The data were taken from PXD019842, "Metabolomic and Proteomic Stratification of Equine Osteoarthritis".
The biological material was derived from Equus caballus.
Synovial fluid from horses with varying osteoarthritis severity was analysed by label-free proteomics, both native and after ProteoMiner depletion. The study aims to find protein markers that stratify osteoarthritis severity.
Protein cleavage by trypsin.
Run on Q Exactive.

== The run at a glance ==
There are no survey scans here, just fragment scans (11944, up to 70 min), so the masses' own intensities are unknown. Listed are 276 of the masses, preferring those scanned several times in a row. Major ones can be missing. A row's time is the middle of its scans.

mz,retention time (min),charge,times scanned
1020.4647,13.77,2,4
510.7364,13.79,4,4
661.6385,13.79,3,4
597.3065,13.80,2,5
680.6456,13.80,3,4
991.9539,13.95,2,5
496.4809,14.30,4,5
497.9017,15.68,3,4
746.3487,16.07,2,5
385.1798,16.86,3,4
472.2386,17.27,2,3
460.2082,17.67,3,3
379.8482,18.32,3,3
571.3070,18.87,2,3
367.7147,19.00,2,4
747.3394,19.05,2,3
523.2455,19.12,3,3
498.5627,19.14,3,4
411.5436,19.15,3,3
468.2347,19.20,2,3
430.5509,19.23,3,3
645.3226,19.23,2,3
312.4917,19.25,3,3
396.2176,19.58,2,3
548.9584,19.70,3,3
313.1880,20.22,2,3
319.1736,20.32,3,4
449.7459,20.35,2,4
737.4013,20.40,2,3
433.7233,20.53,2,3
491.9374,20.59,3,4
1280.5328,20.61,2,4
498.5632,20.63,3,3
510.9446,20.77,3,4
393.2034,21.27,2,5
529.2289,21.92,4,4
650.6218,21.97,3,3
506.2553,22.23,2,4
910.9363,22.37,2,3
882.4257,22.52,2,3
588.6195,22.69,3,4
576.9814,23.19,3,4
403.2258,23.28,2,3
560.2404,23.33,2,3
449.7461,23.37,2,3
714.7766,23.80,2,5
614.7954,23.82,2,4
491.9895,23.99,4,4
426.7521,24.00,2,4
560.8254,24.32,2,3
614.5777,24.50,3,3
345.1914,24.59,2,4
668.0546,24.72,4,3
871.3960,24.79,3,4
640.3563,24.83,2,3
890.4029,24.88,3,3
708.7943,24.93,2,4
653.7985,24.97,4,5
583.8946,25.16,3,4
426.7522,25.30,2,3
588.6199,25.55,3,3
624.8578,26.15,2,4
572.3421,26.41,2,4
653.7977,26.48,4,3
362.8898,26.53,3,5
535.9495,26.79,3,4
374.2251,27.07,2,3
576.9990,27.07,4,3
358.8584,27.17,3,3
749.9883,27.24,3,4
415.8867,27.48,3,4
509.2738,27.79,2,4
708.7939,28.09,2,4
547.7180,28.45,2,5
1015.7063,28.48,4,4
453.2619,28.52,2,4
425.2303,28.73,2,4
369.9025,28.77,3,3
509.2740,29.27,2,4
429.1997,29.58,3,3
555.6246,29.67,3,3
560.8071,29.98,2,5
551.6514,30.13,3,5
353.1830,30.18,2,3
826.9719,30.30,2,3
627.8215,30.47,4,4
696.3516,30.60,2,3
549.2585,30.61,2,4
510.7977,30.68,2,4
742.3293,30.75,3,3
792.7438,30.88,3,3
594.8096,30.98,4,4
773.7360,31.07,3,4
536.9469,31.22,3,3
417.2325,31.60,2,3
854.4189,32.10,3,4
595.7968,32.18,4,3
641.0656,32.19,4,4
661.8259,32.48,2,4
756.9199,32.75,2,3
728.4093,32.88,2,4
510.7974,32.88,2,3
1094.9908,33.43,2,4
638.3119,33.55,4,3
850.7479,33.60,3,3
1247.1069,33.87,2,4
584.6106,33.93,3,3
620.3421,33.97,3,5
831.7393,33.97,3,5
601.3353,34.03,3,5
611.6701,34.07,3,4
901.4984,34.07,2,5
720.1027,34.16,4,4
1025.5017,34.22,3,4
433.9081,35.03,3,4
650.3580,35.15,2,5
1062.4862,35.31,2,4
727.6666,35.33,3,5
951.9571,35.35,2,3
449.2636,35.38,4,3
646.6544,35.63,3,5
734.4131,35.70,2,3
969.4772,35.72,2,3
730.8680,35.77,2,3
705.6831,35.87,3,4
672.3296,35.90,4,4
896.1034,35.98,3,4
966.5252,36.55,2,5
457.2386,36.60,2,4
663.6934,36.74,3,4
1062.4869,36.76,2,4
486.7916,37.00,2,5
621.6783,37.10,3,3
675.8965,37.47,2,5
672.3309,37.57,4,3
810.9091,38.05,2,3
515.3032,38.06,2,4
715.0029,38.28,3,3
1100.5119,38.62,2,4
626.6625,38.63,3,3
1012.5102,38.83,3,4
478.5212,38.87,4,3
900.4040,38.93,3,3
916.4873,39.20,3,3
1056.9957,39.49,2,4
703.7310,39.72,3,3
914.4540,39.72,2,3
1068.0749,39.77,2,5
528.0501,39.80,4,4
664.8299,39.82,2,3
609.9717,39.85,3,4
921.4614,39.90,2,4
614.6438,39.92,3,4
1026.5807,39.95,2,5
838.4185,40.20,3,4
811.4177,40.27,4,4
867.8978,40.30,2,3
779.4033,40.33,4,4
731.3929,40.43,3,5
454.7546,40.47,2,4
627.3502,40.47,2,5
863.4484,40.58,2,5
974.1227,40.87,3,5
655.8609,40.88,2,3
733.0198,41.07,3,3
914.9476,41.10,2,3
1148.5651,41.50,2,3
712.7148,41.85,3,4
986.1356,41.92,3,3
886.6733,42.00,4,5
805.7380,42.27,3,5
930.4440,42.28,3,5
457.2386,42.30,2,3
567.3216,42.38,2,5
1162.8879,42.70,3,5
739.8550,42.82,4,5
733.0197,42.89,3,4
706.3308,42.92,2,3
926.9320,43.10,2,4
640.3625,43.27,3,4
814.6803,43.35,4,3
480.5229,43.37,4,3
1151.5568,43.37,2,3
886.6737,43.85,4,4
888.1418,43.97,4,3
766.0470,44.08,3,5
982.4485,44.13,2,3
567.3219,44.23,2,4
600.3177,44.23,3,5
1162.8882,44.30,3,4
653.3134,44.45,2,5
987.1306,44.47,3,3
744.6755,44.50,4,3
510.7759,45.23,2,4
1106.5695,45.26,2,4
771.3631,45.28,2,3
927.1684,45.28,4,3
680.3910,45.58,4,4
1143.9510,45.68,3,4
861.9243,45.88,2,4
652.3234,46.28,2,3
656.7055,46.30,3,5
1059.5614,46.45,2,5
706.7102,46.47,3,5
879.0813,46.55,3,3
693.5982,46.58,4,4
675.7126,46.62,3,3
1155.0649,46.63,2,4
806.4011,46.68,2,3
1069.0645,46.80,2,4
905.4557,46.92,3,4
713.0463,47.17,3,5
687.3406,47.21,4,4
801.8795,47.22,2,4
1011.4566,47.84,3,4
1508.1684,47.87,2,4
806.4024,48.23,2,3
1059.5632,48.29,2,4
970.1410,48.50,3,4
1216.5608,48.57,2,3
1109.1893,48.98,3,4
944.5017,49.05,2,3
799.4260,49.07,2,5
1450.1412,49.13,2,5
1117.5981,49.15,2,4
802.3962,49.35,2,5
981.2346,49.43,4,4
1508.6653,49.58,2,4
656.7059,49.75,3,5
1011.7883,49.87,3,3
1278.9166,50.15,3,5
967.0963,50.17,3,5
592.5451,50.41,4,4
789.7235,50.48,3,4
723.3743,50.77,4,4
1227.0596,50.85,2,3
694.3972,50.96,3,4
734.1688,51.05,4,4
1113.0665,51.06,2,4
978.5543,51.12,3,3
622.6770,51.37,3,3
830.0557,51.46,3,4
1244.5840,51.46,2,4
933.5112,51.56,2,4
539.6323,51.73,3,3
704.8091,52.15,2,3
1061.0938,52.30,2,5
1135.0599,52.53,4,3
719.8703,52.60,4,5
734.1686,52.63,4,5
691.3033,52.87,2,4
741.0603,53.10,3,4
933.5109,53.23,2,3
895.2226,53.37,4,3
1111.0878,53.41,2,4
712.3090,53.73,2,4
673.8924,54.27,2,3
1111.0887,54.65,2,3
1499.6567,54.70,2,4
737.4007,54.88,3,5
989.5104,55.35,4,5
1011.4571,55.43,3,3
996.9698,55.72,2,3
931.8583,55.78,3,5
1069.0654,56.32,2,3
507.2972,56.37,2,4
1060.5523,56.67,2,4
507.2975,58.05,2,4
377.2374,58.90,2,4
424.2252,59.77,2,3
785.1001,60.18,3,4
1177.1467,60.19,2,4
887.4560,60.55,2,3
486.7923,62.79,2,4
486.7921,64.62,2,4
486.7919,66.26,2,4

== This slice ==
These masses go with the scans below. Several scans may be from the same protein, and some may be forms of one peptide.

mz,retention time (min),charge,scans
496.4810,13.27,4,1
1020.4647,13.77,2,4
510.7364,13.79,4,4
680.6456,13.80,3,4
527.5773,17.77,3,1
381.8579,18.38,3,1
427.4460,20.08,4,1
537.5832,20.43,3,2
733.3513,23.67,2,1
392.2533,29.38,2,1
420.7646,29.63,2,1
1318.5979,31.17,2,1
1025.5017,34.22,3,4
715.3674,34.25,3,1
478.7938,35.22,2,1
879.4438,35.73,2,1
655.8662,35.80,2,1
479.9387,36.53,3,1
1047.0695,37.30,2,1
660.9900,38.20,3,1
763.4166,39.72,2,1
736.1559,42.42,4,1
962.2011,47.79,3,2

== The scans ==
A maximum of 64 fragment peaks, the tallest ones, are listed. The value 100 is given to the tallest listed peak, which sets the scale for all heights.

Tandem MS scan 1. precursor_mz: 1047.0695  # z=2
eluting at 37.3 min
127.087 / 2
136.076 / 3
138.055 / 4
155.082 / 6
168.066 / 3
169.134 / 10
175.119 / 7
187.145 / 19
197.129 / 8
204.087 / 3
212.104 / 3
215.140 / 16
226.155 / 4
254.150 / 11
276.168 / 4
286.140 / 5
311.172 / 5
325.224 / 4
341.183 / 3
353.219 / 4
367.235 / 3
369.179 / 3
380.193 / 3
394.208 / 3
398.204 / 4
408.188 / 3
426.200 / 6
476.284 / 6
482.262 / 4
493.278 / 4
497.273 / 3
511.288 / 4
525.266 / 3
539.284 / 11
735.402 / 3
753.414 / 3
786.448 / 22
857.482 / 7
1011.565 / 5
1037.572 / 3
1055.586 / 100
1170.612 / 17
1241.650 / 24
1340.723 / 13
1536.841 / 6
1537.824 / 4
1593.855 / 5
Ions assigned: {"1055.586": "y10", "1241.650": "y12", "786.448": "y7", "187.145": "a2", "1170.612": "y11", "215.140": "b2", "1340.723": "y13", "539.284": "b6-H2O", "254.150": "GPV internal", "197.129": "b2-H2O", "857.482": "y8", "175.119": "y1", "155.082": "GP internal", "476.284": "y4", "1536.841": "y15", "286.140": "LGD internal", "311.172": "PNV internal", "1593.855": "y16", "353.219": "GPVV internal", "482.262": "b5-H2O", "511.288": "PNVTV internal", "276.168": "y2", "369.179": "DGPV internal", "735.402": "b8-H2O", "367.235": "b4-H2O", "212.104": "PN internal", "753.414": "b8", "1037.572": "y10-H2O", "127.087": "GP-CO internal"}
Top hit: TLLGDGPVVADPTAPNVTVTR
How sure: 99%
Source protein: Rho GDP dissociation inhibitor beta (ARHGDIB, A0A9L0TM36)

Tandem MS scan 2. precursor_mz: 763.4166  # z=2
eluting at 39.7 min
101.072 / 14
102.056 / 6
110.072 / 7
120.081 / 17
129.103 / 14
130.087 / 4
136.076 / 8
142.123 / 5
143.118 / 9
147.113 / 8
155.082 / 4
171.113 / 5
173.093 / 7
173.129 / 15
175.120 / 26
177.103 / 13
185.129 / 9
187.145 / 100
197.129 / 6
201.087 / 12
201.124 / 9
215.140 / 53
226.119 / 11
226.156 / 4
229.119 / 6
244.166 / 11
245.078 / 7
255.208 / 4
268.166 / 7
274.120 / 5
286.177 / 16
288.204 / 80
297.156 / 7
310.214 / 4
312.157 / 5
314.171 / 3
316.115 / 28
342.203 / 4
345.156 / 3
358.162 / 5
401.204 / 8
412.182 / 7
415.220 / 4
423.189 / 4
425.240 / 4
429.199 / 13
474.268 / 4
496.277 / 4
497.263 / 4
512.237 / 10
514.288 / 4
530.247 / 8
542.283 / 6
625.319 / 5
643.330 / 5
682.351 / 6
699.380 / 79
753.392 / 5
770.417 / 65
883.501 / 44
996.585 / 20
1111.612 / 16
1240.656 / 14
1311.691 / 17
Ions assigned: {"187.145": "LT-CO internal", "288.204": "y2", "699.380": "y6", "770.417": "y7", "215.140": "LT internal", "883.501": "y8", "175.120": "y1", "996.585": "y9", "286.177": "b3", "1111.612": "y10", "101.072": "Imm-Q", "1240.656": "y11", "226.119": "PQ internal", "512.237": "b5-H2O", "185.129": "b2", "201.124": "DL-CO internal", "530.247": "b5", "412.182": "PQAD internal", "245.078": "ED internal", "297.156": "APQ internal", "268.166": "b3-H2O", "682.351": "y6-NH3", "229.119": "DL internal", "102.056": "Imm-E", "197.129": "LT-H2O internal", "625.319": "b6-H2O", "753.392": "y7-NH3", "358.162": "EDL internal", "643.330": "b6", "415.220": "b4", "342.203": "DLL internal", "474.268": "y4"}
Top hit: ALTEDLLAPQADLR
How sure: 75%

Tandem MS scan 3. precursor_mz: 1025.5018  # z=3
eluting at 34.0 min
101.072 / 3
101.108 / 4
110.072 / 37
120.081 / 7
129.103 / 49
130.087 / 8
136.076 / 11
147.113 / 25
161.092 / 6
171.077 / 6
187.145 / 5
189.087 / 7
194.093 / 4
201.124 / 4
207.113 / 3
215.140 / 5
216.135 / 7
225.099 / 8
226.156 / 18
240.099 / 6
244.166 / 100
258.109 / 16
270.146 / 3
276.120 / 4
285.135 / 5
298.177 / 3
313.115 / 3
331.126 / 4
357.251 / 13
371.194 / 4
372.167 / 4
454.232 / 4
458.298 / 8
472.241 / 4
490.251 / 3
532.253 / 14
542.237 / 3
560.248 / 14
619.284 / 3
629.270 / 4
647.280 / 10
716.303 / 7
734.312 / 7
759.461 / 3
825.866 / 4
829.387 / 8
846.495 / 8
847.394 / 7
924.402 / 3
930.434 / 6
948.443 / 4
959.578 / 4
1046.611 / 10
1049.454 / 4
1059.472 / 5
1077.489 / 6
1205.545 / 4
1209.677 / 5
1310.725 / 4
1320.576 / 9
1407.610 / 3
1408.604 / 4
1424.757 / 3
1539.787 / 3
Ions assigned: {"244.166": "y2", "129.103": "y1-H2O", "110.072": "Imm-H", "147.113": "y1", "226.156": "y2-H2O", "258.109": "b3-H2O", "532.253": "a5", "560.248": "b5", "357.251": "y3", "136.076": "Imm-Y", "647.280": "b6", "1046.611": "y10", "1320.576": "b12", "458.298": "y4", "130.087": "y1-NH3", "846.495": "y8", "829.387": "b8-H2O", "225.099": "HS internal", "189.087": "b2", "847.394": "b8", "716.303": "b7-H2O", "120.081": "Imm-F", "216.135": "SK internal", "734.312": "b7", "1077.489": "b10", "161.092": "a2", "930.434": "b9-H2O", "171.077": "b2-H2O", "1059.472": "b10-H2O", "1209.677": "y11", "187.145": "LT-CO internal", "215.140": "LT internal", "285.135": "FH internal", "276.120": "b3", "1205.545": "b11", "1408.604": "b13 isotope", "629.270": "b6-H2O", "1310.725": "y12", "201.124": "SL internal", "948.443": "b9", "825.866": "b15++", "101.108": "Imm-K", "472.241": "LTEQ internal", "1049.454": "b19-H2O++", "372.167": "SFH internal", "331.126": "QDS internal", "959.578": "y9", "1539.787": "y14", "759.461": "y7", "619.284": "a6", "1424.757": "y13", "313.115": "QDS-H2O internal", "542.237": "b5-H2O", "1407.610": "b13", "924.402": "b17-H2O++", "101.072": "Imm-Q"}
Top hit: TSSFHSSLTEQDSKDNTYSLSSTLTLPK
How sure: 99%
Source protein: Ig-like domain-containing protein (A0A3Q2LJM7)

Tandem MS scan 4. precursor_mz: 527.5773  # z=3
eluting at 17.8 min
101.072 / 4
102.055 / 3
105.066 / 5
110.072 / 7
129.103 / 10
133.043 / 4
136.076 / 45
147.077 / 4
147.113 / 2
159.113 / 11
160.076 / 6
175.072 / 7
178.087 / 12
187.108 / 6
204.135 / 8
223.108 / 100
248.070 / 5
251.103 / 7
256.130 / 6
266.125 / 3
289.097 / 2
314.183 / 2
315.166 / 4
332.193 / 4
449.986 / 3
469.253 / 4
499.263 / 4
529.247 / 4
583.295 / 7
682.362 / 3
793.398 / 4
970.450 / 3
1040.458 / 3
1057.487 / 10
Ions assigned: {"223.108": "a2", "136.076": "Imm-Y", "1057.487": "y9", "129.103": "y1-H2O", "204.135": "y2", "251.103": "b2", "175.072": "SS internal", "583.295": "y5", "110.072": "Imm-H", "187.108": "y2-NH3", "248.070": "SC[Carbamidomethyl] internal", "469.253": "y4", "147.077": "SS-CO internal", "133.043": "Imm-C(cam)", "793.398": "y7-NH3", "315.166": "y3-NH3", "529.247": "y9++", "101.072": "Imm-Q", "332.193": "y3", "682.362": "y6", "1040.458": "y9-NH3", "970.450": "y8", "266.125": "HQ internal", "314.183": "y3-H2O", "147.113": "y1", "289.097": "C[Carbamidomethyl]Q internal"}
Top hit: SYSSVSC[Carbamidomethyl]QVNHQGK
How sure: 75%

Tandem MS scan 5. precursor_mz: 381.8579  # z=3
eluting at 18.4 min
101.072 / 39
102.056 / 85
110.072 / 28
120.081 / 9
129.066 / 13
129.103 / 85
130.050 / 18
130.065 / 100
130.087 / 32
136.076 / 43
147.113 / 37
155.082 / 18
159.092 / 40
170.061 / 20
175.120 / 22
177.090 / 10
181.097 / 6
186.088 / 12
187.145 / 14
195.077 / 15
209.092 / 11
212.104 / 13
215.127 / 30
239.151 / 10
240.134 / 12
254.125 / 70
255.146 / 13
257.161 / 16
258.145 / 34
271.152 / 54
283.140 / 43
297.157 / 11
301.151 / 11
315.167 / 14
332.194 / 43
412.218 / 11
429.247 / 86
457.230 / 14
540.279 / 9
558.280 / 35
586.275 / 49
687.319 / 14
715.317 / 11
Ions assigned: {"429.247": "y4", "102.056": "Imm-E", "129.103": "y1-H2O", "254.125": "b2-NH3", "271.152": "b2", "586.275": "b4", "332.194": "y3", "283.140": "PGQ internal", "159.092": "Imm-W", "101.072": "Imm-Q", "147.113": "y1", "558.280": "a4", "258.145": "y2-NH3", "130.087": "y1-NH3", "215.127": "y4++", "155.082": "PG internal", "257.161": "y2-H2O", "457.230": "b3", "687.319": "a5", "315.167": "y3-NH3", "186.088": "GQ internal", "715.317": "b5", "412.218": "y4-NH3", "540.279": "y5-H2O"}
Top hit: NRWEEPGQK
How sure: 99%
Source protein: Complement C3 (C3, A0A9L0RG95)

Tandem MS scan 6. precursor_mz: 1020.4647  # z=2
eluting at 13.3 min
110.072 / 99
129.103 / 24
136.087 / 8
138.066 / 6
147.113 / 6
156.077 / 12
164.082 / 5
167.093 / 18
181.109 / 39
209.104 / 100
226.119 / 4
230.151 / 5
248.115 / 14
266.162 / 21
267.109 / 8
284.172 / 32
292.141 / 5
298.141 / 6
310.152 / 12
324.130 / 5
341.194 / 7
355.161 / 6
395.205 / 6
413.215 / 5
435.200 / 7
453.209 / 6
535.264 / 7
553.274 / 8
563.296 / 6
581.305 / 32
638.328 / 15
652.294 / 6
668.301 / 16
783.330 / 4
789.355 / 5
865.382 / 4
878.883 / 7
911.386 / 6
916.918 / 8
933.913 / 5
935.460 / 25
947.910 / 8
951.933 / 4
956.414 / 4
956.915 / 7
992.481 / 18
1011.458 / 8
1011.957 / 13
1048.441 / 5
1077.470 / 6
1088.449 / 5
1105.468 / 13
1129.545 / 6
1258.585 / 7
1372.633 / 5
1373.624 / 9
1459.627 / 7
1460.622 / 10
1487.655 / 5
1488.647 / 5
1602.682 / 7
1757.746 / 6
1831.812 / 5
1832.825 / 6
Ions assigned: {"209.104": "b2", "110.072": "Imm-H", "181.109": "a2", "284.172": "y2", "581.305": "y5", "935.460": "y8", "129.103": "y1-H2O", "266.162": "y2-H2O", "668.301": "b6", "1011.957": "parent-NH3++", "1105.468": "b9", "310.152": "b3", "1460.622": "b12 isotope", "1011.458": "parent-H2O++", "553.274": "b5", "267.109": "EH internal", "1258.585": "y10", "435.200": "PAEH internal", "878.883": "b15++", "535.264": "b5-H2O", "1459.627": "b12", "1602.682": "y13", "395.205": "y3-H2O", "1832.825": "y15 isotope", "147.113": "y1", "1077.470": "a9", "563.296": "y5-H2O", "911.386": "b8", "652.294": "PQEPAE internal", "1129.545": "y9", "298.141": "EPA internal", "355.161": "PQE internal", "1488.647": "y12 isotope", "1372.633": "y11", "413.215": "y3", "1487.655": "y12", "230.151": "TK internal", "1831.812": "y15", "292.141": "b3-H2O", "1088.449": "b9-NH3", "324.130": "EH[Carbamidomethyl] internal", "951.933": "y16++", "226.119": "PQ internal"}
Top hit: HATKDDNEH[Carbamidomethyl]PQEPAEHK
How sure: 75%
Source protein: Serpin family A member 1 (SERPINA1, A0A5F5PRE7), if the peptide is right

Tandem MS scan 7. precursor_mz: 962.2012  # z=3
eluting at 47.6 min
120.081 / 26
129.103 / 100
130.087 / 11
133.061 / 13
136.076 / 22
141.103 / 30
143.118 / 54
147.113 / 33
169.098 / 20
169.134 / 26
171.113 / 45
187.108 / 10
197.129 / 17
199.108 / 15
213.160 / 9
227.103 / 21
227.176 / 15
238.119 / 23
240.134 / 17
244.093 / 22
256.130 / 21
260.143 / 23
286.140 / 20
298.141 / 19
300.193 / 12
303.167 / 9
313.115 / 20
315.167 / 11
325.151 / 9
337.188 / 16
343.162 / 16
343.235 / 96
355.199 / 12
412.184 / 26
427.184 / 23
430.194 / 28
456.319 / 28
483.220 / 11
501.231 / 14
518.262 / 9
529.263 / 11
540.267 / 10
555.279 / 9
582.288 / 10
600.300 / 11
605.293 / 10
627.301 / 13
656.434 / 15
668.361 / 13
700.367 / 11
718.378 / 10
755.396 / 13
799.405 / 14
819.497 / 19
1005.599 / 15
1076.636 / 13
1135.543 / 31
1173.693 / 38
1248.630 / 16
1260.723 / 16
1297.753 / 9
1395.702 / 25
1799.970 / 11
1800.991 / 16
Ions assigned: {"129.103": "y1-H2O", "343.235": "y3", "143.118": "a2", "171.113": "b2", "1173.693": "y11", "147.113": "y1", "456.319": "y4", "238.119": "SPA-H2O internal", "427.184": "PEAE internal", "136.076": "Imm-Y", "256.130": "SPA internal", "286.140": "b3", "298.141": "PEA internal", "819.497": "y7", "1260.723": "y12", "337.188": "KPE-H2O internal", "343.162": "VDQ internal", "656.434": "y6", "1005.599": "y9", "501.231": "b5", "1076.636": "y10", "627.301": "PEAELS internal", "300.193": "SVL internal", "355.199": "KPE internal", "483.220": "b5-H2O", "600.300": "b6", "130.087": "y1-NH3", "1799.970": "y17", "605.293": "PASVYS internal", "540.267": "PEAEL internal", "582.288": "b6-H2O", "518.262": "PASVY internal"}
Top hit: AVDQSVLLMKPEAELSPASVYSLLPVK
How sure: 99%
Source protein: Alpha-2-macroglobulin (A2M, F6RI47)
Apparently also in the isolation window: DAKDVFLGTFLYEYSR, charge 2, m/z 962.48; its peaks: b3 315.167, b4 430.194, b5 529.263, y9 1135.543, y10 1248.630, y11 1395.702

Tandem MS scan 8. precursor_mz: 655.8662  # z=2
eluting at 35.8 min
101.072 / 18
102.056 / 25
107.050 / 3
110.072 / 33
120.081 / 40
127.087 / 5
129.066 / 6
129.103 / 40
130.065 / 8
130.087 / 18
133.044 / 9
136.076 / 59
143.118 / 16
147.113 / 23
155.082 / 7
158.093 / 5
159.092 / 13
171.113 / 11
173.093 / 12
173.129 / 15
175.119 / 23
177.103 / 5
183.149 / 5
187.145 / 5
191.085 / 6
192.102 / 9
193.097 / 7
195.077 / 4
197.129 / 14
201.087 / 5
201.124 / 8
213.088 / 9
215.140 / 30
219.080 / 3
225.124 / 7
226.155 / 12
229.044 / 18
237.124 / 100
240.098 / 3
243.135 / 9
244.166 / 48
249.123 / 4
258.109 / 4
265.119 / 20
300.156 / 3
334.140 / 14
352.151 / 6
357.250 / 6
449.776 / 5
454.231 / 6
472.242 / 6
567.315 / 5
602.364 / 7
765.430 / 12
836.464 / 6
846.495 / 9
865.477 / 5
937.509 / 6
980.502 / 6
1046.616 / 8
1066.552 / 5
Relative to scan 3, the neutral mass is about 1763.77 Da lighter. Recurring here: that scan's y1, y2, y3, y8 and y10.
Ions assigned: {"237.124": "a2", "136.076": "Imm-Y", "244.166": "y2", "129.103": "y1-H2O", "147.113": "y1", "265.119": "b2", "130.087": "y1-NH3", "334.140": "b3-H2O", "226.155": "y2-H2O", "846.495": "y8", "1046.616": "y10", "352.151": "b3", "357.250": "y3"}
Top hit: TYSLSSTLTLPK
How sure: 99%
Source protein: Ig-like domain-containing protein (A0A3Q2LJM7)

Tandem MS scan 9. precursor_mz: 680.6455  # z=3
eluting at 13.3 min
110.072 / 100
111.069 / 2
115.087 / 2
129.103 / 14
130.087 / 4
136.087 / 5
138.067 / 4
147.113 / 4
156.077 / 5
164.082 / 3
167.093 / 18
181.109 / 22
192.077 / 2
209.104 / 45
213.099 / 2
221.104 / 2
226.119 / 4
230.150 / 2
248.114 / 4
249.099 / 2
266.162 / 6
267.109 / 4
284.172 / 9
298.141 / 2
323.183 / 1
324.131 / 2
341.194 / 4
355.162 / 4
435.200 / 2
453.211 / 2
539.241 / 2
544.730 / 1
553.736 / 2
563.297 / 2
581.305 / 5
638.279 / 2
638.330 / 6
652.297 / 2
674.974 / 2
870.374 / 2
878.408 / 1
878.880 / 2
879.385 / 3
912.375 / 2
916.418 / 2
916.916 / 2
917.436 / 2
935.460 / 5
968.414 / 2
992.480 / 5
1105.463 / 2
Ions assigned: {"110.072": "Imm-H", "209.104": "b2", "181.109": "a2", "129.103": "y1-H2O", "284.172": "y2", "266.162": "y2-H2O", "935.460": "y8", "581.305": "y5", "226.119": "PQ internal", "267.109": "EH internal", "355.162": "PQE internal", "130.087": "y1-NH3", "147.113": "y1", "879.385": "b15++ isotope", "652.297": "PQEPAE internal", "916.916": "y15++ isotope", "674.974": "parent-NH3+++", "249.099": "EH-H2O internal", "298.141": "EPA internal", "968.414": "b8", "435.200": "PAEH internal", "916.418": "y15++", "563.297": "y5-H2O", "870.374": "b15-NH3++", "878.880": "b15++", "1105.463": "b9"}
Top hit: HATK[Carbamidomethyl]DDNEHPQEPAEHK
How sure: 15%
Not ruled out: HATKDDNE[Carbamidomethyl]HPQEPAEHK [10%]; HATKD[Carbamidomethyl]DNEHPQEPAEHK [5%]; HATKDD[Carbamidomethyl]NEHPQEPAEHK [5%]
Same sequence; the site is what is uncertain.
Source protein: Serpin family A member 1 (SERPINA1, A0A5F5PRE7), if the peptide is right

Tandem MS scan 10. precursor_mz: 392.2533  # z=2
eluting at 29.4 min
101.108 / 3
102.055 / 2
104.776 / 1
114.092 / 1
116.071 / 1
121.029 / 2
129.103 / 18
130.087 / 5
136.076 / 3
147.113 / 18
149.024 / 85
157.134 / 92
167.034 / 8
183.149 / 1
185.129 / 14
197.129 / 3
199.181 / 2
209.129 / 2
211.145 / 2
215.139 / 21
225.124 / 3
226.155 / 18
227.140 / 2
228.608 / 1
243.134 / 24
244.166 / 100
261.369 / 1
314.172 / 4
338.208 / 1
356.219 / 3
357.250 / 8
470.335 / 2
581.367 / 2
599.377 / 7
Ions assigned: {"244.166": "y2", "157.134": "a2", "243.134": "LE internal", "215.139": "LE-CO internal", "147.113": "y1", "129.103": "y1-H2O", "226.155": "y2-H2O", "185.129": "b2", "357.250": "y3", "599.377": "y5", "130.087": "y1-NH3", "314.172": "b3", "101.108": "Imm-K", "225.124": "LE-H2O internal", "356.219": "LEL internal", "102.055": "Imm-E", "470.335": "y4", "581.367": "y5-H2O", "211.145": "LP internal", "227.140": "y2-NH3", "338.208": "LEL-H2O internal", "183.149": "LP-CO internal"}
Top hit: ALELLPK
How sure: 99%
Source protein: Inhibitor of nuclear factor kappa-B kinase subunit beta (IKBKB, F6RZI5)

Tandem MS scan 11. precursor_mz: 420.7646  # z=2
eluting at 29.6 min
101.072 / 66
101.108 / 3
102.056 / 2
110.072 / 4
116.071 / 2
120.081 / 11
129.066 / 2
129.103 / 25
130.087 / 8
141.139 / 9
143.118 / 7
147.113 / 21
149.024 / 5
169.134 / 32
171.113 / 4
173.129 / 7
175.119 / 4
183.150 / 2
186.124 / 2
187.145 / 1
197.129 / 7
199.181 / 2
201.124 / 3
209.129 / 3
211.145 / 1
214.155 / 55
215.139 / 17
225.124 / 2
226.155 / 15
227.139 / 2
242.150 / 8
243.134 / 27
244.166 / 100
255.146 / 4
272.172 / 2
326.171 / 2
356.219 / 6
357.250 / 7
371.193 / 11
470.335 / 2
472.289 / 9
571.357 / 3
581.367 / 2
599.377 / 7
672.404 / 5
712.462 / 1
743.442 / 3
Compared with scan 10, this peptide measures about 57.02 Da heavier. The peaks in common include scan 10's y1, y2, y3, y4 and y5. Moved by the same mass: scan 10's b2 to 242.150, b3 to 371.193.
Ions assigned: {"244.166": "y2", "101.072": "a1", "214.155": "a2", "243.134": "LE internal", "129.103": "y1-H2O", "147.113": "y1", "215.139": "LE-CO internal", "226.155": "y2-H2O", "371.193": "b3", "242.150": "b2", "130.087": "y1-NH3", "599.377": "y5", "357.250": "y3", "356.219": "LEL internal", "101.108": "Imm-K", "581.367": "y5-H2O", "227.139": "y2-NH3", "102.056": "Imm-E", "225.124": "LE-H2O internal", "129.066": "b1", "470.335": "y4", "183.150": "LP-CO internal", "712.462": "y6", "211.145": "LP internal"}
Top hit: [Carbamidomethyl]-ALELLPK
How sure: 90%
Source protein: Inhibitor of nuclear factor kappa-B kinase subunit beta (IKBKB, F6RZI5)

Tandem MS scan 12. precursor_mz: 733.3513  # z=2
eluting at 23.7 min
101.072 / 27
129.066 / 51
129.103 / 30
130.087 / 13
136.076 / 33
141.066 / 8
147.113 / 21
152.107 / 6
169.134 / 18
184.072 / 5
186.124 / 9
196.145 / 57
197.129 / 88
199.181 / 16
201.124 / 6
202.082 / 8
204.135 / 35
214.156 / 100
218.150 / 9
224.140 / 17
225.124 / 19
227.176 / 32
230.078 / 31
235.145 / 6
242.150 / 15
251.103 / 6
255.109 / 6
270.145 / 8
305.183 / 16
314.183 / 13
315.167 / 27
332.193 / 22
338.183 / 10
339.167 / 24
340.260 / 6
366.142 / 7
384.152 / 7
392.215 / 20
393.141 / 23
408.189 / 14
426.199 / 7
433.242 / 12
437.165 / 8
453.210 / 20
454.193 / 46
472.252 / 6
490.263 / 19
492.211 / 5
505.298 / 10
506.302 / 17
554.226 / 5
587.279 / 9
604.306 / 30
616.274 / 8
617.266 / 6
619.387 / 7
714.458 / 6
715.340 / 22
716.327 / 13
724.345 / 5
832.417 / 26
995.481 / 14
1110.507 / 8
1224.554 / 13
Ions assigned: {"214.156": "a2", "454.193": "b4-NH3", "204.135": "y2", "136.076": "Imm-Y", "230.078": "ND internal", "129.103": "y1-H2O", "604.306": "y6", "101.072": "a1", "315.167": "y3-NH3", "832.417": "y8", "339.167": "b3-NH3", "393.141": "NDY internal", "715.340": "b6-H2O", "332.193": "y3", "147.113": "y1", "453.210": "b4-H2O", "225.124": "b2-NH3", "490.263": "y5", "224.140": "b2-H2O", "242.150": "b2", "995.481": "y9", "130.087": "y1-NH3", "314.183": "y3-H2O", "716.327": "b6-NH3", "1224.554": "y11", "433.242": "y4", "338.183": "b3-H2O", "186.124": "y2-H2O", "587.279": "y6-NH3", "616.274": "b5-H2O", "1110.507": "y10", "202.082": "ND-CO internal", "472.252": "y5-H2O", "724.345": "parent-H2O++", "492.211": "NDYV internal"}
Top hit: QINDYVENGTQGK
How sure: 99%
Source protein: a variant or close relative of Serpin family A member 1 (SERPINA1, A0A5F5PRE7)

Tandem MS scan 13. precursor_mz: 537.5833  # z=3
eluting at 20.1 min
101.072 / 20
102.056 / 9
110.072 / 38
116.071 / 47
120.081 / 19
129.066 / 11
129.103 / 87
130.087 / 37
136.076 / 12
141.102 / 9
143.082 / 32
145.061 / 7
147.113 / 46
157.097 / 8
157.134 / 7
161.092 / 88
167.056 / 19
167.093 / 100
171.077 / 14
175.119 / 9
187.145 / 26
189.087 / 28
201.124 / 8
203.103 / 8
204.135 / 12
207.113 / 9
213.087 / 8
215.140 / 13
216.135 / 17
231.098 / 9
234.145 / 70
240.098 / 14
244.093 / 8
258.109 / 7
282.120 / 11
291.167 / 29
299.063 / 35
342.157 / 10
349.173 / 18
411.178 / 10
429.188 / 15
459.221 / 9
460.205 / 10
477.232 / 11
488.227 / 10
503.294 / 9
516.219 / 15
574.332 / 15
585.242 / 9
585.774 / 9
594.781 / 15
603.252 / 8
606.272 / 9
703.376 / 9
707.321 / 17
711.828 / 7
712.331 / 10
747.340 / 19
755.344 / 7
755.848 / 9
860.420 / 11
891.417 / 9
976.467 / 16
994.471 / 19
Ions assigned: {"161.092": "a2", "129.103": "y1-H2O", "234.145": "y2", "147.113": "y1", "110.072": "Imm-H", "130.087": "y1-NH3", "189.087": "b2", "187.145": "LT-CO internal", "101.072": "Imm-Q", "994.471": "y9", "120.081": "Imm-F", "349.173": "y3", "216.135": "y2-H2O", "707.321": "y6", "976.467": "y9-H2O", "429.188": "SFH[Carbamidomethyl] internal", "516.219": "SSFH[Carbamidomethyl] internal", "594.781": "y10++", "171.077": "b2-H2O", "215.140": "LT internal", "477.232": "y4", "282.120": "H[Carbamidomethyl]S internal", "712.331": "y12++ isotope", "411.178": "SFH[Carbamidomethyl]-H2O internal", "342.157": "FH[Carbamidomethyl] internal", "460.205": "y4-NH3", "102.056": "Imm-E", "585.774": "y10-H2O++", "231.098": "TE internal", "459.221": "y4-H2O", "606.272": "y5", "755.848": "y13++ isotope", "203.103": "TE-CO internal", "201.124": "SL internal", "244.093": "QD internal", "213.087": "TE-H2O internal", "258.109": "b3-H2O", "711.828": "y12++", "755.344": "y13++"}
Top hit: TSSFH[Carbamidomethyl]SSLTEQDSK
How sure: 90%
Source protein: Ig-like domain-containing protein (A0A3Q2LJM7)

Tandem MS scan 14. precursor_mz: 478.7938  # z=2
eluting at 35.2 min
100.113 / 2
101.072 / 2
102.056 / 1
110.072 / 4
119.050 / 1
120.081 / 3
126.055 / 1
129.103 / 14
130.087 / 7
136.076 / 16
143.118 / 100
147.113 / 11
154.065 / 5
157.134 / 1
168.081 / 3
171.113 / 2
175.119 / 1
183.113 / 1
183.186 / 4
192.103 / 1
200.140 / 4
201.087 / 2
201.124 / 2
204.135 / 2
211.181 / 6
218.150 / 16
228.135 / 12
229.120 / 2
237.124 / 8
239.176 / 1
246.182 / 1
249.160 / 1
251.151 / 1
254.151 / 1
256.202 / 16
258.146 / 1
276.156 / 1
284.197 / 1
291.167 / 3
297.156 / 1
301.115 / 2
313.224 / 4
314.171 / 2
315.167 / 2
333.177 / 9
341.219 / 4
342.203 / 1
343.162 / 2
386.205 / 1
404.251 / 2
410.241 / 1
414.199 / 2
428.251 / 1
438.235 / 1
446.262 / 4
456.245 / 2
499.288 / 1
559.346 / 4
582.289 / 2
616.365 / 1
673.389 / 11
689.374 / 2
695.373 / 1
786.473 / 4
Ions assigned: {"143.118": "a1", "256.202": "a2", "218.150": "y2", "129.103": "y1-H2O", "228.135": "IGG internal", "673.389": "y7", "147.113": "y1", "333.177": "y3", "130.087": "y1-NH3", "313.224": "a3", "446.262": "y4", "786.473": "y8", "341.219": "b3", "559.346": "y5", "200.140": "y2-H2O", "315.167": "y3-H2O", "201.124": "y2-NH3", "171.113": "b1", "229.120": "LD internal", "342.203": "LLD internal", "616.365": "y6", "428.251": "y4-H2O", "284.197": "b2"}
Top hit: [Carbamidomethyl]-IIGGLLDAK
How sure: 90%
Source protein: Haptoglobin (LOC100067869, F6XWM5)

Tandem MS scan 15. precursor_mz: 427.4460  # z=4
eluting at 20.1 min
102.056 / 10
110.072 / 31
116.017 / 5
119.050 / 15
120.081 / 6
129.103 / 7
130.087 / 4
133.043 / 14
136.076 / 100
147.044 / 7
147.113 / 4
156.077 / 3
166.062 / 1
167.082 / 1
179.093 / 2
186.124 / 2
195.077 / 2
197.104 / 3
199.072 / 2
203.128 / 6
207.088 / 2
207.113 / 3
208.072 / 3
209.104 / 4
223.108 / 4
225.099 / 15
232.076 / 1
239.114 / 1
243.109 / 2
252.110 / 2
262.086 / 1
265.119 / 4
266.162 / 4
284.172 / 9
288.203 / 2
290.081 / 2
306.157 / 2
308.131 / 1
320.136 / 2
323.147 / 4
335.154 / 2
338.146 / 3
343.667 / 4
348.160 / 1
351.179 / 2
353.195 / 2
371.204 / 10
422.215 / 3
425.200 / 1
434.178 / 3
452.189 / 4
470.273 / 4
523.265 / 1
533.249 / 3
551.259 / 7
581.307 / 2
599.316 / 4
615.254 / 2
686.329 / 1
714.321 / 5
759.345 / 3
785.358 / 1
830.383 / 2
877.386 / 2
Ions assigned: {"136.076": "Imm-Y", "110.072": "Imm-H", "225.099": "SH internal", "133.043": "Imm-C(cam)", "102.056": "Imm-E", "371.204": "y3", "284.172": "y2", "129.103": "y1-H2O", "714.321": "b6", "265.119": "a2", "209.104": "AH internal", "266.162": "y2-H2O", "147.113": "y1", "130.087": "y1-NH3", "452.189": "EAHN internal", "470.273": "y4", "323.147": "AHN internal", "599.316": "y5", "422.215": "AHNV internal", "197.104": "SH-CO internal", "759.345": "y6", "338.146": "EAH internal", "830.383": "y7", "252.110": "HN internal", "353.195": "y3-H2O", "581.307": "y5-H2O", "207.088": "SH-H2O internal", "877.386": "b7", "320.136": "EAH-H2O internal", "615.254": "b5", "351.179": "HNV internal", "290.081": "C[Carbamidomethyl]E internal", "262.086": "C[Carbamidomethyl]E-CO internal", "232.076": "AC[Carbamidomethyl] internal", "308.131": "b5++", "686.329": "a6"}
Top hit: YEAHNVYAC[Carbamidomethyl]EVSHK
How sure: 99%
Source protein: Ig-like domain-containing protein (A0A3Q2LJM7)

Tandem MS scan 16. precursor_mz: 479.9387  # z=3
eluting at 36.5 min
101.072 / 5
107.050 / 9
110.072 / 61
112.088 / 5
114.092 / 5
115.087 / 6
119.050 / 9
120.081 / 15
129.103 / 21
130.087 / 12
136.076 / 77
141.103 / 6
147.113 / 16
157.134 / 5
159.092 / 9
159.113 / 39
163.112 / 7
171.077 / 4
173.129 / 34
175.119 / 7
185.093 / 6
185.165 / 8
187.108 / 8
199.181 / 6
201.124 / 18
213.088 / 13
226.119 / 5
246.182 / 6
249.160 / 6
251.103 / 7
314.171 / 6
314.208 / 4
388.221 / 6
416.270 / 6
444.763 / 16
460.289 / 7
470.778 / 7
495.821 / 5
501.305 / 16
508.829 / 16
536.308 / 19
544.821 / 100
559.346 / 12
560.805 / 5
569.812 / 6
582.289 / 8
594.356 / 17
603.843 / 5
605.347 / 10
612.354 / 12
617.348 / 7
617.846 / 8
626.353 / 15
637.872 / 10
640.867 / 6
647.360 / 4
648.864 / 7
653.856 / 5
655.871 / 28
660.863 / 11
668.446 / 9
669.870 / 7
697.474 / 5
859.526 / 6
Ions assigned: {"110.072": "Imm-H", "129.103": "y1-H2O", "147.113": "y1", "130.087": "y1-NH3", "559.346": "y5", "159.092": "Imm-W", "617.846": "b10++", "187.108": "y2-NH3", "460.289": "y4", "569.812": "y10++", "560.805": "y10-H2O++", "101.072": "Imm-Q", "653.856": "y11-H2O++"}
Top hit: IWSH[Carbamidomethyl]GLQVKQGK
How sure: 25%
Not ruled out: [Carbamidomethyl]-IWSHGLQVKQGK [15%]; ISVSQTSLFEAKK [5%]
Source protein: DENN domain containing 5A (DENND5A, A0A5F5PE93), if the peptide is right

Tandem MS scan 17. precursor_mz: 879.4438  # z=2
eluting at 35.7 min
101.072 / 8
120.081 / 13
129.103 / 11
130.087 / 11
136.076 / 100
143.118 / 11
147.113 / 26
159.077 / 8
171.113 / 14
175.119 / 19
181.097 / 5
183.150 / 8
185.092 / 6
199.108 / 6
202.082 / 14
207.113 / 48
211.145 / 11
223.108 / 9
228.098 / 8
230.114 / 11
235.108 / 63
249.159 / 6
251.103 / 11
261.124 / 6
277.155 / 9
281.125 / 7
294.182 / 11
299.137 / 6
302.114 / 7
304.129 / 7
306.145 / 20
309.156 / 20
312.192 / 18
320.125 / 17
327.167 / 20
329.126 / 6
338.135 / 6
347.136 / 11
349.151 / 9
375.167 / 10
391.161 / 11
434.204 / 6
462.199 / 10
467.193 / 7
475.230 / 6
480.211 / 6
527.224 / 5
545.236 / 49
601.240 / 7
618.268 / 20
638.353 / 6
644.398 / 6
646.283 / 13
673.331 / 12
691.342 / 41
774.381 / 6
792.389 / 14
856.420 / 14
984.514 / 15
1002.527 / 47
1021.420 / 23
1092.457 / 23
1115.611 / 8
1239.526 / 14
Ions assigned: {"136.076": "Imm-Y", "235.108": "b2", "545.236": "PTQW[Dioxidation] internal", "207.113": "a2", "1002.527": "y8", "691.342": "y5", "147.113": "y1", "327.167": "PTQ internal", "306.145": "b3", "309.156": "PTQ-H2O internal", "312.192": "PLT internal", "320.125": "SSY-H2O internal", "984.514": "y8-H2O", "792.389": "y6", "171.113": "TP-CO internal", "673.331": "y5-H2O", "129.103": "y1-H2O", "230.114": "TQ internal", "130.087": "y1-NH3", "251.103": "SY internal", "211.145": "LP internal", "347.136": "QW[Dioxidation] internal", "294.182": "PLT-H2O internal", "462.199": "b5-H2O", "375.167": "b4-H2O", "277.155": "YL internal", "223.108": "SY-CO internal", "183.150": "LP-CO internal", "159.077": "AS internal", "1115.611": "y9", "101.072": "Imm-Q", "638.353": "PLTPTQ internal", "338.135": "SSY internal", "774.381": "y6-H2O", "475.230": "y3-H2O", "199.108": "TP internal", "480.211": "b5", "249.159": "YL-CO internal", "181.097": "TP-H2O internal"}
Top hit: YAASSYLPLTPTQW[Dioxidation]K
How sure: 85%
Source protein: Immmunoglobulin lambda light chain variable region (IGL, A0A0A1E487)

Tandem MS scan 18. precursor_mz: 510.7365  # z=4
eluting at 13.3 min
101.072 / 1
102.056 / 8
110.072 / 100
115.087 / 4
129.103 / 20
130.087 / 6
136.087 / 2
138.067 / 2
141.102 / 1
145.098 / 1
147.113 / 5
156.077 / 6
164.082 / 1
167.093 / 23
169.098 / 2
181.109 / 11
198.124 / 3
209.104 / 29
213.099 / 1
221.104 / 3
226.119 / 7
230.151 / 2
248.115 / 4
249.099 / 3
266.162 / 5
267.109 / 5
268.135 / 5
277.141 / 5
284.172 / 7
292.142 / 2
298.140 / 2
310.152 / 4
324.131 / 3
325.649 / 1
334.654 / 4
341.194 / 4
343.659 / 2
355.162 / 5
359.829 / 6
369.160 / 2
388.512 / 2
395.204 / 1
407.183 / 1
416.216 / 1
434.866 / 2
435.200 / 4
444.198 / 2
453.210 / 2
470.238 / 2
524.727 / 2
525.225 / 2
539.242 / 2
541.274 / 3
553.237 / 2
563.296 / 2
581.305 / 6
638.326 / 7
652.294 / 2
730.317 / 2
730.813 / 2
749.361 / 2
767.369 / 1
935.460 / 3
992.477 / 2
Ions assigned: {"110.072": "Imm-H", "209.104": "b2", "129.103": "y1-H2O", "181.109": "a2", "102.056": "Imm-E", "226.119": "PQ internal", "284.172": "y2", "130.087": "y1-NH3", "581.305": "y5", "266.162": "y2-H2O", "277.141": "b5++", "355.162": "E[Carbamidomethyl]PA internal", "268.135": "b5-H2O++", "147.113": "y1", "267.109": "EH internal", "435.200": "PAEH internal", "334.654": "b6++", "310.152": "b3", "249.099": "EH-H2O internal", "198.124": "PQ-CO internal", "749.361": "y6-H2O", "525.225": "b9++ isotope", "524.727": "b9++", "730.813": "b12++ isotope", "169.098": "PA internal", "230.151": "TK internal", "730.317": "b12++", "563.296": "y5-H2O", "298.140": "PAE internal", "992.477": "y8", "292.142": "b3-H2O", "141.102": "PA-CO internal", "101.072": "Imm-Q", "416.216": "ATKD internal", "325.649": "b6-H2O++", "767.369": "y6", "395.204": "y3-H2O"}
Top hit: HATKDDNEHPQE[Carbamidomethyl]PAEHK
How sure: 30%
Not ruled out: HATKDDNEHPQEPAE[Carbamidomethyl]HK [30%]; HATKDDNEHPQEPAEH[Carbamidomethyl]K [10%]
Same sequence; the site is what is uncertain.
Source protein: Serpin family A member 1 (SERPINA1, A0A5F5PRE7), if the peptide is right

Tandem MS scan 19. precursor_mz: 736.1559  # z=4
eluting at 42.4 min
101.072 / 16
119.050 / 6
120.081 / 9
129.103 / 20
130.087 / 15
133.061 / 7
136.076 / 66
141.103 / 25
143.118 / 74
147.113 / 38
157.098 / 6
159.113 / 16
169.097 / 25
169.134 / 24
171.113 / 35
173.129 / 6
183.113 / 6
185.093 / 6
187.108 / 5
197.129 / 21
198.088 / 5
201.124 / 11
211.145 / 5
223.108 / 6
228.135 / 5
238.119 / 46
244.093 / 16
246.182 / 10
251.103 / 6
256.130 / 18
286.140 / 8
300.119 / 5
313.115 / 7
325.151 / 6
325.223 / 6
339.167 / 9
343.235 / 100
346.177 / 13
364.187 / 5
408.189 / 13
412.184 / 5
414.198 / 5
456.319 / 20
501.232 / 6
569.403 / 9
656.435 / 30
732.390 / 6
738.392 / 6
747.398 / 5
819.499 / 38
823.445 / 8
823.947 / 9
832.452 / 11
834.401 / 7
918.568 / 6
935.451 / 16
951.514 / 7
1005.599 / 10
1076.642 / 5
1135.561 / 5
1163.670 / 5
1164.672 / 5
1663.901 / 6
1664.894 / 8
Ions assigned: none made
Top hit: no peptide assigned

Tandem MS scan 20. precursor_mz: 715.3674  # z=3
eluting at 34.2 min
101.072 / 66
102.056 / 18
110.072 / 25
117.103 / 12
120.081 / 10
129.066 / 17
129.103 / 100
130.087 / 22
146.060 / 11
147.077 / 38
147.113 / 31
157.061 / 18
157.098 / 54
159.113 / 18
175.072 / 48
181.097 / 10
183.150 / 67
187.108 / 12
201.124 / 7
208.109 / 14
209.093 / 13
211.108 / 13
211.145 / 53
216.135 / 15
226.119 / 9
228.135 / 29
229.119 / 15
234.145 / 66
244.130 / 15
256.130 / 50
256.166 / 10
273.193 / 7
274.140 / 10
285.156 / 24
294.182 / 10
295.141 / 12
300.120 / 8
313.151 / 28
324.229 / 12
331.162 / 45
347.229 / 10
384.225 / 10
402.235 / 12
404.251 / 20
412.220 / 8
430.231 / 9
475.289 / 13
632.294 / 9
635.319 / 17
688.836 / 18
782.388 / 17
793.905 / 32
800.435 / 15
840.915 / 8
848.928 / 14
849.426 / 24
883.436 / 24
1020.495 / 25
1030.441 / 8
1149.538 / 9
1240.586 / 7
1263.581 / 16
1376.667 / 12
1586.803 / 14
Ions assigned: {"129.103": "y1-H2O", "183.150": "PI-CO internal", "101.072": "Imm-Q", "234.145": "y2", "157.098": "VG internal", "211.145": "PI internal", "256.130": "b3-H2O", "175.072": "b2", "331.162": "b4", "147.077": "a2", "793.905": "y14++", "147.113": "y1", "228.135": "VQ internal", "313.151": "b4-H2O", "1020.495": "y9", "110.072": "Imm-H", "883.436": "y8", "285.156": "GVQ internal", "849.426": "y15-NH3++", "130.087": "y1-NH3", "404.251": "y4", "159.113": "SV-CO internal", "102.056": "Imm-E", "157.061": "b2-H2O", "688.836": "y12++", "782.388": "y7", "635.319": "y6", "129.066": "AG internal", "1263.581": "y11", "216.135": "y2-H2O", "244.130": "SVG internal", "1586.803": "y14", "848.928": "y15-H2O++", "475.289": "y5", "1376.667": "y12", "402.235": "a5", "324.229": "PIL internal", "187.108": "SV internal", "384.225": "VGVQ internal", "256.166": "VGV internal", "274.140": "b3", "120.081": "Imm-F", "347.229": "y3", "430.231": "b5", "226.119": "QP internal", "632.294": "y11++", "1149.538": "y10", "412.220": "b5-H2O", "201.124": "LS internal"}
Top hit: SSVGVQPILNEHTFC[Carbamidomethyl]AGLSK
How sure: 99%
Source protein: Haptoglobin (LOC100067869, F6XWM5)

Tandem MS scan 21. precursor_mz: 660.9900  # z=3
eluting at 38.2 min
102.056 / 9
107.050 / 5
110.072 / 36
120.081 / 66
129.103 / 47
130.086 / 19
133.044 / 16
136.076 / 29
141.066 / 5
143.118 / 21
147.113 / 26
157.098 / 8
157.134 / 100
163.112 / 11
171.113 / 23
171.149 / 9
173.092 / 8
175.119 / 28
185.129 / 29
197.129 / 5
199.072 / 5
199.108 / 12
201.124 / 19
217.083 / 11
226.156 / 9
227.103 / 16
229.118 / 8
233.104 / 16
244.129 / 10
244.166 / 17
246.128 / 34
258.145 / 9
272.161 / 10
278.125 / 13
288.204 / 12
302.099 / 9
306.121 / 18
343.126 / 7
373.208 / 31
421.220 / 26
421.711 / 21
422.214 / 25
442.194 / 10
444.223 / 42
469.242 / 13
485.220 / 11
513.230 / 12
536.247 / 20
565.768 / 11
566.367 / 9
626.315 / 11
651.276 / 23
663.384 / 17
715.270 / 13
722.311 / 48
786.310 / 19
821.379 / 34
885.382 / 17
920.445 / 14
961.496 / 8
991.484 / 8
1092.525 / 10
Ions assigned: none made
Top hit: no peptide assigned

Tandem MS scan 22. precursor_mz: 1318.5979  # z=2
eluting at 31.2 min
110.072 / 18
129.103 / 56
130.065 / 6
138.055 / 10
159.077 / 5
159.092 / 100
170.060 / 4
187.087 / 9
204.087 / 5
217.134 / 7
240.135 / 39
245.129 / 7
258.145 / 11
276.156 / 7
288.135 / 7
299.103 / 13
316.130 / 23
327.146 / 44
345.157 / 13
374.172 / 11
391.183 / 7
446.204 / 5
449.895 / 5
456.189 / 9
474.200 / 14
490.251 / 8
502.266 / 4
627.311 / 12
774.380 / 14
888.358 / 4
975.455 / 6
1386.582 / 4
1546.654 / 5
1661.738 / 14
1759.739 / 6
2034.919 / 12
Ions assigned: {"159.092": "Imm-W", "129.103": "y1-H2O", "327.146": "b3-H2O", "316.130": "WE internal", "110.072": "Imm-H", "1661.738": "y14", "474.200": "b4", "774.380": "y6", "345.157": "b3", "627.311": "y5", "2034.919": "y17", "374.172": "PFE internal", "258.145": "y2-H2O", "456.189": "b4-H2O", "490.251": "y4", "288.135": "TW internal", "276.156": "y2", "391.183": "y3", "245.129": "PF internal", "217.134": "PF-CO internal", "975.455": "b8", "159.077": "b2", "1546.654": "y13-H2O", "446.204": "a4", "502.266": "EKPF internal"}
Top hit: GTWEKPFEPESTTEQDFHVDEK
How sure: 90%
Source protein: a variant or close relative of Serpin family A member 1 (SERPINA1, A0A5F5PRE7)

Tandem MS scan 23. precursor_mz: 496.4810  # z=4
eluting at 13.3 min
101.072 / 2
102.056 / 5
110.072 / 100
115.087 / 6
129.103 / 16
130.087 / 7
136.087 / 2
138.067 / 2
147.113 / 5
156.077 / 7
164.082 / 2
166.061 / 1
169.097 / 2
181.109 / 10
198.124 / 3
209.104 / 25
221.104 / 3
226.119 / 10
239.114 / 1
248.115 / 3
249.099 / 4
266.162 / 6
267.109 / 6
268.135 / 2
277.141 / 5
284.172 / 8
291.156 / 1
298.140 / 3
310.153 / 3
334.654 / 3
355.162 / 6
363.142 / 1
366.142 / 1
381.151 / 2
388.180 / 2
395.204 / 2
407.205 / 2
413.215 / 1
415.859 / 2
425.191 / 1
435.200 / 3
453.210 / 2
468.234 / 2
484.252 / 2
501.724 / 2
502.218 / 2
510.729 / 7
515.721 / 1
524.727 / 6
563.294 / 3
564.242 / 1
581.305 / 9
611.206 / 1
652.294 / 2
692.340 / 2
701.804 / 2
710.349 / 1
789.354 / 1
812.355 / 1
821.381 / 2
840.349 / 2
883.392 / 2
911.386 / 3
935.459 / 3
Ions assigned: {"110.072": "Imm-H", "209.104": "b2", "129.103": "y1-H2O", "226.119": "PQ internal", "181.109": "a2", "581.305": "y5", "284.172": "y2", "130.087": "y1-NH3", "266.162": "y2-H2O", "267.109": "EH internal", "355.162": "PQE internal", "524.727": "b9++", "147.113": "y1", "102.056": "Imm-E", "277.141": "b5++", "249.099": "EH-H2O internal", "310.153": "b3", "334.654": "b6++", "198.124": "PQ-CO internal", "935.459": "y8", "435.200": "PAEH internal", "911.386": "b8", "298.140": "EPA internal", "563.294": "y5-H2O", "268.135": "b5-H2O++", "381.151": "NEH internal", "692.340": "y6-H2O", "883.392": "a8", "821.381": "y7-NH3", "468.234": "y8++", "484.252": "y4", "169.097": "PA internal", "652.294": "PQEPAE internal", "701.804": "b12++", "395.204": "y3-H2O", "101.072": "Imm-Q", "291.156": "y5++", "425.191": "b11+++", "363.142": "NEH-H2O internal", "710.349": "y6", "515.721": "b9-H2O++", "413.215": "y3", "239.114": "EH-CO internal"}
Top hit: HATKDDNEHPQEPAEHK
How sure: 99%
Source protein: Serpin family A member 1 (SERPINA1, A0A5F5PRE7)

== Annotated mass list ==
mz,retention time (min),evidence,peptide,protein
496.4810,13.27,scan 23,HATKDDNEHPQEPAEHK,SERPINA1
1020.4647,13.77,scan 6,HATKDDNEH[Carbamidomethyl]PQEPAEHK (uncertain),"SERPINA1, if the peptide is right"
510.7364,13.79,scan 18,HATKDDNEHPQE[Carbamidomethyl]PAEHK (only a guess),"SERPINA1, if the peptide is right"
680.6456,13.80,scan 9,HATK[Carbamidomethyl]DDNEHPQEPAEHK (only a guess),"SERPINA1, if the peptide is right"
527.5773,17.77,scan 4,SYSSVSC[Carbamidomethyl]QVNHQGK (uncertain),-
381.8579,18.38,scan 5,NRWEEPGQK,Complement C3 (A0A9L0RG95)
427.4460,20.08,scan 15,YEAHNVYAC[Carbamidomethyl]EVSHK,Ig-like domain-containing protein (A0A3Q2LJM7)
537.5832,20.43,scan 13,TSSFH[Carbamidomethyl]SSLTEQDSK,Ig-like domain-containing protein (A0A3Q2LJM7)
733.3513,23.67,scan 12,QINDYVENGTQGK,a variant or close relative of SERPINA1
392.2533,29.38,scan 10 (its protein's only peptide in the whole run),ALELLPK,IKBKB (rests on one peptide)
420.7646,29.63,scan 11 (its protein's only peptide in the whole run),[Carbamidomethyl]-ALELLPK,IKBKB (rests on one peptide)
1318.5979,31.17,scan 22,GTWEKPFEPESTTEQDFHVDEK,a variant or close relative of SERPINA1
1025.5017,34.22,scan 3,TSSFHSSLTEQDSKDNTYSLSSTLTLPK,Ig-like domain-containing protein (A0A3Q2LJM7)
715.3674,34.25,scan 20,SSVGVQPILNEHTFC[Carbamidomethyl]AGLSK,Haptoglobin (F6XWM5)
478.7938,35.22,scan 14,[Carbamidomethyl]-IIGGLLDAK,Haptoglobin (F6XWM5)
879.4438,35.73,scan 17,YAASSYLPLTPTQW[Dioxidation]K,IGL
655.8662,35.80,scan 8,TYSLSSTLTLPK,Ig-like domain-containing protein (A0A3Q2LJM7)
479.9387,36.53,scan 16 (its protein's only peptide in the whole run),IWSH[Carbamidomethyl]GLQVKQGK (only a guess),"DENND5A, if the peptide is right (rests on one peptide)"
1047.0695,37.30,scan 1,TLLGDGPVVADPTAPNVTVTR,ARHGDIB
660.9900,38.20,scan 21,not assigned,-
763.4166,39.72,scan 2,ALTEDLLAPQADLR (uncertain),-
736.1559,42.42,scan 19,not assigned,-
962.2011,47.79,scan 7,AVDQSVLLMKPEAELSPASVYSLLPVK,A2M

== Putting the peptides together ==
- Scans 3, 8, 13 and 15: 4 peptides of Ig-like domain-containing protein (A0A3Q2LJM7). These scans cover residues 86-113 and 116-129 of its 144 residues.
- Scans 12, 22 and 23: 3 peptides of Serpin family A member 1 (SERPINA1, A0A5F5PRE7) or of its close relatives. Scans 6, 9 and 18 may belong here too.
- Scans 14 and 20: 2 peptides of Haptoglobin (LOC100067869, F6XWM5). These scans cover residues 122-130 and 286-305 of its 366 residues.